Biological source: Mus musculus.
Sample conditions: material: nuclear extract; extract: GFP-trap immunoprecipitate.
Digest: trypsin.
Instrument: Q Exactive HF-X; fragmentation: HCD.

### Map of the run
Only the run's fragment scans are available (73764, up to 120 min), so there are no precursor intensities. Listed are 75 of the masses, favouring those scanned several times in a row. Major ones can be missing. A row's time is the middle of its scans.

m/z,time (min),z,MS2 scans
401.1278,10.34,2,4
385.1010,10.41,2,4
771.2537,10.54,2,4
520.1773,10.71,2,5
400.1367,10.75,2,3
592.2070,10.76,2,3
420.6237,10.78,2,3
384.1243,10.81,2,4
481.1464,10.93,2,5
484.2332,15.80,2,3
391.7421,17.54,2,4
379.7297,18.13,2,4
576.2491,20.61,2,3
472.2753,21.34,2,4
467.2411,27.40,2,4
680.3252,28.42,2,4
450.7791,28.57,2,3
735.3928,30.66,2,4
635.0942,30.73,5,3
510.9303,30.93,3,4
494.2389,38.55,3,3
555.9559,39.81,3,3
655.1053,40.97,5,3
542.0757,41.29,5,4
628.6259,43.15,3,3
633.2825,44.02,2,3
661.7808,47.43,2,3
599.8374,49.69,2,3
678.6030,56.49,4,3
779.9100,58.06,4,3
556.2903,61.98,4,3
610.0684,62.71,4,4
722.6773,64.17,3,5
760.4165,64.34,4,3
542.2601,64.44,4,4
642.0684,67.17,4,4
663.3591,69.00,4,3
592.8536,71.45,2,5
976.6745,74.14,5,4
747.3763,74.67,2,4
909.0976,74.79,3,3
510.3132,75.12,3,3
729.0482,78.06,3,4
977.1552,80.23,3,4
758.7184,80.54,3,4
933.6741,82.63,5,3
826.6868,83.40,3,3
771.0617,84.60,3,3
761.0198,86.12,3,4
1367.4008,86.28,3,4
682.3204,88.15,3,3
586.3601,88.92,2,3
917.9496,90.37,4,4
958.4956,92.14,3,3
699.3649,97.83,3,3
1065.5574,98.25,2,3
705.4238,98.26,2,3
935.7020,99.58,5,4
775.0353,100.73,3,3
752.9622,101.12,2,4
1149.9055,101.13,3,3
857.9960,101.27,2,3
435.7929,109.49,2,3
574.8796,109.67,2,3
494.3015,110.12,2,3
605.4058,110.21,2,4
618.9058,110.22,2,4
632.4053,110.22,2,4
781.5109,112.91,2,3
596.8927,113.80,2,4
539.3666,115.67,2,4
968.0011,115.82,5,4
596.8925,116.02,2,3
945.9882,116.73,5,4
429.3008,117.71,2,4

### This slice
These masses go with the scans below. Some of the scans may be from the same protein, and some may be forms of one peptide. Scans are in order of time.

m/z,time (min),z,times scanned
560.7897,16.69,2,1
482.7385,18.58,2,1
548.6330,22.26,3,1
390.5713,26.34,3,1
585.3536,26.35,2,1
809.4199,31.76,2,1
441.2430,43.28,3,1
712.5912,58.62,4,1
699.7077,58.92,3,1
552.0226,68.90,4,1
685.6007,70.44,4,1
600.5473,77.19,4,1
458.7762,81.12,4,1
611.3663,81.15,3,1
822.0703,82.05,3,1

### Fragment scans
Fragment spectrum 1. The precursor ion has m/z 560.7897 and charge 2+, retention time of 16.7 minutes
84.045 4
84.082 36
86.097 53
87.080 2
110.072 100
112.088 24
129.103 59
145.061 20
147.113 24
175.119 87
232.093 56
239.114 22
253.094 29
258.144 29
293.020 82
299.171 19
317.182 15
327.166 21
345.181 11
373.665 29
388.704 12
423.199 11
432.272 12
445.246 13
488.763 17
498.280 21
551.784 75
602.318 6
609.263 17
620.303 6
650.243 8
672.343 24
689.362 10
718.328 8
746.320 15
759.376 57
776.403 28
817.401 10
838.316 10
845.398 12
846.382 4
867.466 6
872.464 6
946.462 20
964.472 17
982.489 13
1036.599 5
Fragment annotation: y1 at 175.119 | precursor-H2O++ at 551.784 | y7-NH3 at 759.376 | b3 at 232.093 | imm L/I at 86.097 | internal GSI at 258.144 | y7 at 776.403 | y6-NH3 at 672.343 | imm R-NH3 at 112.088 | y4-NH3 at 498.280 | b4-H2O at 327.166 | b2 at 145.061 | b10 at 946.462 | y9++ at 488.763 | a4 at 317.182 | y8++ at 445.246 | y7++ at 388.704 | b4 at 345.181 | y8-NH3 at 872.464
Proposed peptides: {"SGSISSSPSRR": "confident"}
Source protein: Delta(14)-sterol reductase LBR (Lbr, Q3U9G9)

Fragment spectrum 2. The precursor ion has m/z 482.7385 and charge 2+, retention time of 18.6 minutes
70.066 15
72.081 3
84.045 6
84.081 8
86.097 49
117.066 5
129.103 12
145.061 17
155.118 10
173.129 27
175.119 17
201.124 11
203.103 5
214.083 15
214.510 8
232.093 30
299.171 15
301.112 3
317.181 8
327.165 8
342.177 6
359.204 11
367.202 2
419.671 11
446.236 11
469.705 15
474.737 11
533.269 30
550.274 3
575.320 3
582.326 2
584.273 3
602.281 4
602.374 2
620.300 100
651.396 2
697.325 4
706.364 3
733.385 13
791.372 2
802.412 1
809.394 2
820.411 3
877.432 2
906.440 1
Against scan 1, this peptide measures about 156.10 Da lighter. Recurring here: scan 1's b2, b3 and y1. Shifted by that mass: scan 1's y7 to 620.300 (y6 here).
Fragment annotation: y6 at 620.300 | imm L/I at 86.097 | b3 at 232.093 | y5 at 533.269 | internal SI-CO at 173.129 | y1 at 175.119 | b2 at 145.061 | b3-H2O at 214.083 | imm P at 70.066 | y7 at 733.385 | y4 at 446.236 | internal SI at 201.124 | y3 at 359.204 | b4-H2O at 327.165 | y3-NH3 at 342.177 | a2 at 117.066 | y8 at 820.411 | y9 at 877.432 | y8-H2O at 802.412
Proposed peptides: {"SGSISSSPSR": "confident"}
Source protein: Delta(14)-sterol reductase LBR (Lbr, Q3U9G9)

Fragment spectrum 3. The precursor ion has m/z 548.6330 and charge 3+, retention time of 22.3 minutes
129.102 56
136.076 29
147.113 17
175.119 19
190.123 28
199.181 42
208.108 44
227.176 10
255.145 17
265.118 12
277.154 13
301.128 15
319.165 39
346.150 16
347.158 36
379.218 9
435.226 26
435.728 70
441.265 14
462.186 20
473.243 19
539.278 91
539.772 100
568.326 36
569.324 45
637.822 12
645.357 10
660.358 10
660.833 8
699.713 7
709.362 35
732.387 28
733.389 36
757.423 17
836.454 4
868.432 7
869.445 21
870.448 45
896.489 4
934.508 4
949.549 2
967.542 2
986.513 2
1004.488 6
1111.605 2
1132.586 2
Fragment annotation: y1-H2O at 129.102 | a2 at 199.181 | y13++ at 709.362 | y13+++ at 473.243 | y1 at 147.113 | b2 at 227.176 | y6 at 645.357 | y12++ at 660.833 | y9 at 1004.488 | y10 at 1132.586
Proposed peptides: {"IIPSTKEETPSKEGK": "probable"}
Source protein: MAGUK p55 subfamily member 7 (Mpp7, Q8BVD5)

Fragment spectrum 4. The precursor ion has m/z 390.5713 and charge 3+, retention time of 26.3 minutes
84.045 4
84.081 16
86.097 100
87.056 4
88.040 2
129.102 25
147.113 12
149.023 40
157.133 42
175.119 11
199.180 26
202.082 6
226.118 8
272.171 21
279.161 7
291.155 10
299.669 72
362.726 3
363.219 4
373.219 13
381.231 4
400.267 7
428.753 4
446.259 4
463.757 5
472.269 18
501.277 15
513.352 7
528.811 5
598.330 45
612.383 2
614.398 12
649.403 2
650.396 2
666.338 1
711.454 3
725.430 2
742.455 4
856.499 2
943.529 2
Fragment annotation: imm L/I at 86.097 | a2 at 199.180 | y2 at 272.171 | y8++ at 472.269 | imm K-NH3 at 84.081 | y5 at 614.398 | y1 at 175.119 | y3 at 400.267 | y4 at 513.352 | internal SN at 202.082 | y9++ at 528.811 | y8-NH3++ at 463.757 | y6 at 742.455 | imm N at 87.056 | y7++ at 428.753 | imm Q-NH3 at 84.045 | y6-NH3++ at 363.219 | y6-H2O++ at 362.726 | y7 at 856.499 | y6-NH3 at 725.430 | y8 at 943.529
Proposed peptides: {"IISNQTLKPR": "confident"}
Source protein: Terminal uridylyltransferase 4 (Tut4, B2RX14)

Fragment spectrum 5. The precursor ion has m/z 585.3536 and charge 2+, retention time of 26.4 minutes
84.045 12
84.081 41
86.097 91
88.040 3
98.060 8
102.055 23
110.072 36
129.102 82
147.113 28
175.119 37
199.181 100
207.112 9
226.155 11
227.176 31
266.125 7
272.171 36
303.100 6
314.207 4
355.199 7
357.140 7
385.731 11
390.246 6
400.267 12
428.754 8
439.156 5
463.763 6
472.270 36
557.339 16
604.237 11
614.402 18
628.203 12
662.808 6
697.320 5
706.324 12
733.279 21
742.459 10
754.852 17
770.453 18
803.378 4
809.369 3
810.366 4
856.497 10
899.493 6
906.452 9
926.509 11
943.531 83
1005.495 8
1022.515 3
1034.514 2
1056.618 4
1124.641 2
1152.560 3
Same neutral mass as scan 4, at another charge and at about the same time. The peaks in common include that scan's y2, y3, y5, y6, y7, y7++, y8 and y8++.
Fragment annotation: a2 at 199.181 | imm L/I at 86.097 | y8 at 943.531 | imm K-NH3 at 84.081 | y1 at 175.119 | y2 at 272.171 | y8++ at 472.270 | b2 at 227.176 | y5 at 614.402 | y3 at 400.267 | imm Q-NH3 at 84.045 | internal KP at 226.155 | y8-NH3 at 926.509 | y6 at 742.459 | y7 at 856.497 | y7++ at 428.754 | b3 at 314.207 | y9 at 1056.618
Proposed peptides: {"IISNQTLKPR": "confident"}
Source protein: Terminal uridylyltransferase 4 (Tut4, B2RX14)

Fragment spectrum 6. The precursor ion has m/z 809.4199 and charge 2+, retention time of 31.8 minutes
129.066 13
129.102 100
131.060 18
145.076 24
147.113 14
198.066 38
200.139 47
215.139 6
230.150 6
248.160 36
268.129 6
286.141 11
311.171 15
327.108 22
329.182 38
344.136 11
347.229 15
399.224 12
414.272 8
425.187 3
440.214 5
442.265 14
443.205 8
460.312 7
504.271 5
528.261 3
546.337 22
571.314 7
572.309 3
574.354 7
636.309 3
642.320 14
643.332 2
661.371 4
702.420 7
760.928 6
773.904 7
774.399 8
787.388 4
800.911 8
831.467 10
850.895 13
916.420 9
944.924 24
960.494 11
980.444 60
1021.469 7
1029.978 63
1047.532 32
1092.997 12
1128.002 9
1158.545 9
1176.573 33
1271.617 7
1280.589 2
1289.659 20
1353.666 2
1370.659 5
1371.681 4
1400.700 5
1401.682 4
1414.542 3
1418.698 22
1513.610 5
Fragment annotation: y1-H2O at 129.102 | b2 at 200.139 | b3 at 329.182 | y2 at 248.160 | y10 at 1176.573 | y9 at 1047.532 | y12 at 1418.698 | y11 at 1289.659 | b3-H2O at 311.171 | y3 at 347.229 | y1 at 147.113 | b4 at 442.265 | y8 at 960.494 | y7 at 831.467 | b8 at 916.420 | precursor-NH3++ at 800.911 | a4 at 414.272 | y13++ 13C at 774.399 | b5 at 571.314 | y13++ at 773.904 | y6 at 702.420 | y5 at 574.354 | y4 at 460.312 | b11 at 1271.617 | y2-H2O at 230.150 | y12-H2O at 1400.700 | y12-NH3 at 1401.682 | b7 at 787.388 | b11++ at 636.309 | b12-NH3 at 1353.666
Proposed peptides: {"AKEIESEEQNLVTK": "confident"}
Source protein: Delta(14)-sterol reductase LBR (Lbr, Q3U9G9)

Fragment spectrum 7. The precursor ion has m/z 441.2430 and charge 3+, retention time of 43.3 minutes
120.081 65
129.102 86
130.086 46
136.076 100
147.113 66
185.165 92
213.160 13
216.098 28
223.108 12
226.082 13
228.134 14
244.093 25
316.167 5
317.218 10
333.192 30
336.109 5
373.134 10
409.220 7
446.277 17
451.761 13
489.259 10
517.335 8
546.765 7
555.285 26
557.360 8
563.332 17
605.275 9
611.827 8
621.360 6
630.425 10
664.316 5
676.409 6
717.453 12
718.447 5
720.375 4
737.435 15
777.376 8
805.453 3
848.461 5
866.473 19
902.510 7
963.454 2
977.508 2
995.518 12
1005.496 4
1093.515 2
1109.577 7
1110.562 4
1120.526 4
Fragment annotation: imm Y at 136.076 | a2 at 185.165 | y1-H2O at 129.102 | y1 at 147.113 | y1-NH3 at 130.086 | y2 at 333.192 | internal NE-CO at 216.098 | y8++ at 555.285 | internal NE at 244.093 | y6 at 866.473 | y3 at 446.277 | y5 at 737.435 | internal IN at 228.134 | internal NE-H2O at 226.082 | b2 at 213.160 | y7 at 995.518 | internal NEE at 373.134 | y7-H2O++ at 489.259 | y9++ at 611.827 | y6-H2O at 848.461 | y2-NH3 at 316.167 | y7-H2O at 977.508
Proposed peptides: {"VINEEYKIWK": "confident"}
Source protein: Histone-binding protein RBBP7 (Rbbp7, Q60973) (or a close relative)

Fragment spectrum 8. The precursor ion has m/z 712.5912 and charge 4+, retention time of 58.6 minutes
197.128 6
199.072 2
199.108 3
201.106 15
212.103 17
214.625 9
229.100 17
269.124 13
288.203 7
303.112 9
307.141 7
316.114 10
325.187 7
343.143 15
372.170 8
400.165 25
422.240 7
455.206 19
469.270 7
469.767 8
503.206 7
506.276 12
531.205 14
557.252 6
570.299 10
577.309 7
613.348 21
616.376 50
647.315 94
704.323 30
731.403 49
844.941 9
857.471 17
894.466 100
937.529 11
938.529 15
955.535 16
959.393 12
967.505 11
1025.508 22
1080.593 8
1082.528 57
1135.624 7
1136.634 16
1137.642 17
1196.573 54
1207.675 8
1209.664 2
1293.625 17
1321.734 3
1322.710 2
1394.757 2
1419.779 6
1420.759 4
Fragment annotation: b23++ at 1196.573 | y14+++ at 506.276 | b9 at 959.393 | y9 at 967.505 | y6 at 570.299 | y16++ at 844.941 | y10 at 1080.593 | y13 at 1419.779 | b5 at 557.252 | y12 at 1322.710
Proposed peptides: {"IGEEQSAEDAEDGPPELLFIHGGHTAK": "probable"}
Source protein: Histone-binding protein RBBP7 (Rbbp7, Q60973)
Probable second peptide in the scan: MPNGMYDGSALIR (2+, m/z 712.84): b2 at 229.100 | y2 at 288.203 | b3 at 343.143 | b4 at 400.165 | b5 at 531.205 | y6 at 616.376 | y7 at 731.403 | y8 at 894.466 | y9 at 1025.508 | y10 at 1082.528 | y12 at 1293.625

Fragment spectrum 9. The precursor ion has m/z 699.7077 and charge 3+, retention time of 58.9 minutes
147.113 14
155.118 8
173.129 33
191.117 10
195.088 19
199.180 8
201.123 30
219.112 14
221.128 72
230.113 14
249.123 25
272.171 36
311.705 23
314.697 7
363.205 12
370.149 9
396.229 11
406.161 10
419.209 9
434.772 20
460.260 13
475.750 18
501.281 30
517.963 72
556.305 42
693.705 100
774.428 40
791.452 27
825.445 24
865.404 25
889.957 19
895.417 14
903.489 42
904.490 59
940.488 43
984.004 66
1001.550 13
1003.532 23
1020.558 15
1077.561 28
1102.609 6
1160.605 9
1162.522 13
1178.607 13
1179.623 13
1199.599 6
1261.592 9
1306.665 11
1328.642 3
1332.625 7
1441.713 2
Fragment annotation: precursor-H2O+++ at 693.705 | y16-NH3++ at 984.004 | y15-NH3++ at 940.488 | y6-NH3 at 774.428 | y2 at 272.171 | a2 at 173.129 | b2 at 201.123 | b9 at 1077.561 | y6 at 791.452 | b7 at 865.404 | y13-NH3++ at 825.445 | y8-NH3 at 1003.532 | y14-NH3++ at 889.957 | y8 at 1020.558 | internal TQ at 230.113 | b10 at 1178.607 | y7++ at 460.260 | y6++ at 396.229 | b11 at 1306.665 | y5++ at 314.697 | y9-NH3 at 1102.609
Proposed peptides: {"LSTEDRYIVTQYSLRPR": "probable"}
Source protein: Delta(14)-sterol reductase LBR (Lbr, Q3U9G9)

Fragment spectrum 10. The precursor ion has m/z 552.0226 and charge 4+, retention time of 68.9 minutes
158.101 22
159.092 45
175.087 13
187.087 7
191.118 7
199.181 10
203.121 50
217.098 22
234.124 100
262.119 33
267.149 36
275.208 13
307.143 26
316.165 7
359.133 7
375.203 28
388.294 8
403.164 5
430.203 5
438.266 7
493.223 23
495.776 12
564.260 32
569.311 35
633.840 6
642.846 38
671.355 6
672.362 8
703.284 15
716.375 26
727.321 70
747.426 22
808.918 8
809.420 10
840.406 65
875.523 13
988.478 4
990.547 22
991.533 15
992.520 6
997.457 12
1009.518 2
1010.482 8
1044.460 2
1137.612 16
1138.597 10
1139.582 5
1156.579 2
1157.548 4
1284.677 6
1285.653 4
Fragment annotation: a2 at 203.121 | imm W at 159.092 | y10++ at 642.846 | y9++ at 569.311 | y11++ at 716.375 | y6 at 747.426 | y8 at 990.547 | y9 at 1137.612 | b6 at 703.284 | y2 at 275.208 | y7 at 875.523 | y8++ at 495.776 | y13++ 13C at 809.420 | y13++ at 808.918 | y3 at 388.294 | internal DGW at 359.133 | y7++ at 438.266 | y10-H2O++ at 633.840 | y10 at 1284.677 | b4 at 403.164
Proposed peptides: {"MVDGWNAFFFDKTEELKK": "confident"}
Source protein: Terminal uridylyltransferase 4 (Tut4, B2RX14)
Probable second peptide in the scan: NFLYAWCGK (2+, m/z 551.26): b2 at 262.119 | y3 at 307.143 | b3 at 375.203 | y4 at 493.223 | y5 at 564.260 | y6 at 727.321 | y7 at 840.406

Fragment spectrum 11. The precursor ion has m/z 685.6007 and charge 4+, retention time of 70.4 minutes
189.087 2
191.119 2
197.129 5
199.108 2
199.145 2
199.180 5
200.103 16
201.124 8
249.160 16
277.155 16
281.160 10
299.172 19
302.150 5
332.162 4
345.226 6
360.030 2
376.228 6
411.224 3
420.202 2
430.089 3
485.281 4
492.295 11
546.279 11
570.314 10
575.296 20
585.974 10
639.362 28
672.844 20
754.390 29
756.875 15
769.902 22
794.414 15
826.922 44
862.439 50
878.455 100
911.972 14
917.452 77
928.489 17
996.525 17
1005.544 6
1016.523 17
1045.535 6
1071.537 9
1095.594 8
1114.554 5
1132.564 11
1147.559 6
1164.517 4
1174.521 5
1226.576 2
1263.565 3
Fragment annotation: y7 at 917.452 | b17++ at 862.439 | b16++ at 826.922 | y6 at 754.390 | y5 at 639.362 | b15++ at 769.902 | b17+++ at 575.296 | y8 at 1016.523 | b18++ at 911.972 | y4 at 492.295 | b10++ at 570.314 | b2 at 201.124 | y3 at 345.226 | y21-H2O++ at 1147.559
Proposed peptides: {"SLRAPREELSPASSGNAVYDFFIGR": "probable"}
Source protein: Delta(14)-sterol reductase LBR (Lbr, Q3U9G9)

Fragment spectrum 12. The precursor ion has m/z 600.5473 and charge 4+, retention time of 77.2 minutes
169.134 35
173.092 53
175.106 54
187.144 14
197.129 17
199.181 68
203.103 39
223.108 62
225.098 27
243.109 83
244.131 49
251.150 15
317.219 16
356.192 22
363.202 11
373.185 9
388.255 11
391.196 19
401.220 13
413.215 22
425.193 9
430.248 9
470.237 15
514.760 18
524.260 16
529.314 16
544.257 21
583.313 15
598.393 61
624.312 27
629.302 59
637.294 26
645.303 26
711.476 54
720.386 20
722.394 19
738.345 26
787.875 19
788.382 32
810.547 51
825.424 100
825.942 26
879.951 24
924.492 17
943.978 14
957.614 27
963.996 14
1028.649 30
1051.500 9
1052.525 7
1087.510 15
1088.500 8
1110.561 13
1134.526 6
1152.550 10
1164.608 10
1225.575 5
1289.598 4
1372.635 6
Fragment annotation: y7 at 825.424 | y2 at 243.109 | y5 at 629.302 | a2 at 175.106 | b2 at 203.103 | b13++ 13C at 788.382 | y2-H2O at 225.098 | y10++ at 624.312 | b12++ at 738.345 | b11++ at 645.303 | y3 at 356.192 | y7++ at 413.215 | internal PVSWLH at 720.386 | b13++ at 787.875 | y8 at 924.492 | y4-H2O at 524.260 | internal PVSW at 470.237 | y9 at 1110.561 | b10 at 1152.550 | internal THW at 425.193 | b9 at 1051.500 | internal VSW at 373.185 | b10-H2O at 1134.526 | b11 at 1289.598
Proposed peptides: {"TTFDKLETDTHWVPVSWLHS": "probable"}
Source protein: MAGUK p55 subfamily member 7 (Mpp7, Q8BVD5)
Probable second peptide in the scan: TAAFVLPILQK (2+, m/z 600.87): b2 at 173.092 | b3 at 244.131 | y3 at 388.255 | b4 at 391.196 | y5 at 598.393 | y6 at 711.476 | y7 at 810.547 | y8 at 957.614 | y9 at 1028.649

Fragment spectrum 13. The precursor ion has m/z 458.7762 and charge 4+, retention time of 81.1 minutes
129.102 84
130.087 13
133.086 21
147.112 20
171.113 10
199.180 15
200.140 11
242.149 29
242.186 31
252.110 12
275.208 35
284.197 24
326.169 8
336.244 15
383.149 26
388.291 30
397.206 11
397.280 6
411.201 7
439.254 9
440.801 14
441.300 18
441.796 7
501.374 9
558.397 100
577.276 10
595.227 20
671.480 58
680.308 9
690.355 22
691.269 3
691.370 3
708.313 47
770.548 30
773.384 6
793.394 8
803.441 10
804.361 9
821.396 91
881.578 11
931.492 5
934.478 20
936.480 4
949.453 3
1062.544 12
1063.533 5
Fragment annotation: y5 at 558.397 | b7 at 821.396 | y1-H2O at 129.102 | y6 at 671.480 | b6 at 708.313 | y2 at 275.208 | internal LK at 242.186 | y7 at 770.548 | y3 at 388.291 | internal IQ at 242.149 | b3 at 383.149 | internal LGI at 284.197 | b5 at 595.227 | b8 at 934.478 | y1 at 147.112 | y6++ at 336.244 | y1-NH3 at 130.087 | internal NH at 252.110 | b9 at 1062.544 | y8-NH3 at 881.578 | internal LG at 171.113 | y4 at 501.374 | internal PDLL at 439.254 | internal PDL at 326.169 | b7++ at 411.201 | internal LGIL at 397.280
Proposed peptides: {"MNHPDLLIQVLGILKK": "confident"}
Source protein: Terminal uridylyltransferase 4 (Tut4, B2RX14)

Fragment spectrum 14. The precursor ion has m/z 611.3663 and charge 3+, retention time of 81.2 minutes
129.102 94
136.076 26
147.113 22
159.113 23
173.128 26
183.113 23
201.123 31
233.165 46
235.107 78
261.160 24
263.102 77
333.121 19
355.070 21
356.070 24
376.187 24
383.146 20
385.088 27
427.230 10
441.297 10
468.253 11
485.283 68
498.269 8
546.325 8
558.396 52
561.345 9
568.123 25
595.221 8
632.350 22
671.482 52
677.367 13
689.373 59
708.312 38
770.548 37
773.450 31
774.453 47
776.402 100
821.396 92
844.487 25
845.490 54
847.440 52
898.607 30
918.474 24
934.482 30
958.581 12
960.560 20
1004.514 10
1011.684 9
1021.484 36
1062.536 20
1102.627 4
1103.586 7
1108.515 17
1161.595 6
Same neutral mass as scan 13, in a different charge state and at about the same time. Shared peaks include scan 13's b6, b7, b8, b9, y1, y5, y6 and y7.
Fragment annotation: y1-H2O at 129.102 | b7 at 821.396 | y5 at 558.396 | y6 at 671.482 | b6 at 708.312 | y7 at 770.548 | b8 at 934.482 | y8 at 898.607 | y1 at 147.113 | b9 at 1062.536 | b3 at 383.146 | y8-NH3++ at 441.297 | y9 at 1011.684 | b5 at 595.221 | b10 at 1161.595
Proposed peptides: {"MNHPDLLIQVLGILKK": "confident"}
Source protein: Terminal uridylyltransferase 4 (Tut4, B2RX14)

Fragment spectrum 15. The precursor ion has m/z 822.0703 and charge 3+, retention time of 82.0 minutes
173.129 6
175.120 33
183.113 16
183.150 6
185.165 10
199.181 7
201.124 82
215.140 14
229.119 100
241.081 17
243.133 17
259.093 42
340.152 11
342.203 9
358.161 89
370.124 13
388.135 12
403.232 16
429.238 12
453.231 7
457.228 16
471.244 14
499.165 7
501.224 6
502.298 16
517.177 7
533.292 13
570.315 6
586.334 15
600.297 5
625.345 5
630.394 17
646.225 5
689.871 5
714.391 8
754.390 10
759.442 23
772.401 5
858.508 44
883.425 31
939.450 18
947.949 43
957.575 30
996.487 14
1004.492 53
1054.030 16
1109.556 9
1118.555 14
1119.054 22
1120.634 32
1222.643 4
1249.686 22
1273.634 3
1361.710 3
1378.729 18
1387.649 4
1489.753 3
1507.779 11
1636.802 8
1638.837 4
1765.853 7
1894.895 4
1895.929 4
Fragment annotation: b2 at 229.119 | b3 at 358.161 | a2 at 201.124 | y16++ at 1004.492 | y7 at 858.508 | y15++ at 947.949 | internal EE at 259.093 | y1 at 175.120 | y9 at 1120.634 | y14++ at 883.425 | y8 at 957.575 | y6 at 759.442 | y10 at 1249.686 | y18++ 13C at 1119.054 | y11 at 1378.729 | y15-NH3++ at 939.450 | internal EE-H2O at 241.081 | internal LE at 243.133 | y5 at 630.394 | y4 at 502.298 | b4 at 457.228 | y17++ at 1054.030 | y3 at 403.232 | y18++ at 1118.555 | internal LE-CO at 215.140 | internal EEVL at 471.244 | internal EEE-H2O at 370.124 | internal EEE at 388.135 | a4 at 429.238 | y12 at 1507.779 | b3-H2O at 340.152 | y12++ at 754.390 | internal EVL at 342.203 | y18-H2O++ at 1109.556 | y13 at 1636.802 | internal EEEE at 517.177 | y14 at 1765.853 | b5 at 570.315 | internal LEEE at 501.224 | y10++ at 625.345 | y11++ at 689.871 | y15 at 1894.895 | y12-H2O at 1489.753 | y11-NH3 at 1361.710
Proposed peptides: {"VEEVLEEEEEEYVVEKVLDR": "confident"}
Source protein: Chromobox protein homolog 1 (Cbx1, P83917)

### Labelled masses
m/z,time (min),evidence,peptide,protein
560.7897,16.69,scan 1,SGSISSSPSRR,Lbr
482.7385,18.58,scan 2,SGSISSSPSR,Lbr
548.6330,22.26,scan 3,IIPSTKEETPSKEGK,Mpp7
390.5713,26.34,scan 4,IISNQTLKPR,Tut4
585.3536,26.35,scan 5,IISNQTLKPR,Tut4
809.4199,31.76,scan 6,AKEIESEEQNLVTK,Lbr
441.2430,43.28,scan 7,VINEEYKIWK,Rbbp7 (or a close relative)
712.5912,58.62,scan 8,IGEEQSAEDAEDGPPELLFIHGGHTAK,Rbbp7
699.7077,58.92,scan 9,LSTEDRYIVTQYSLRPR,Lbr
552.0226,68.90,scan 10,MVDGWNAFFFDKTEELKK,Tut4
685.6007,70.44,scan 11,SLRAPREELSPASSGNAVYDFFIGR,Lbr
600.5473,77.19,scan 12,TTFDKLETDTHWVPVSWLHS,Mpp7
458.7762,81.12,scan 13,MNHPDLLIQVLGILKK,Tut4
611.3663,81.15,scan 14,MNHPDLLIQVLGILKK,Tut4
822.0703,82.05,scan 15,VEEVLEEEEEEYVVEKVLDR,Cbx1

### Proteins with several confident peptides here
- Scans 1, 2, 6, 9 and 11: 5 peptides of Delta(14)-sterol reductase LBR (Lbr, Q3U9G9). These scans cover residues 65-75, 165-181, 187-200 and 359-383 of its 626 residues.
- Scans 3 and 12: 2 peptides of MAGUK p55 subfamily member 7 (Mpp7, Q8BVD5). These scans cover residues 216-230 and 557-576 of its 576 residues.
- Scans 4, 5, 10, 13 and 14: 3 peptides of Terminal uridylyltransferase 4 (Tut4, B2RX14). These scans cover residues 28-37, 443-458 and 1173-1190 of its 1644 residues.
- Scans 7 and 8: 2 peptides of Histone-binding protein RBBP7 (Rbbp7, Q60973). These scans cover residues 15-24 and 349-375 of its 425 residues. 1 of the peptides could also come from a close relative.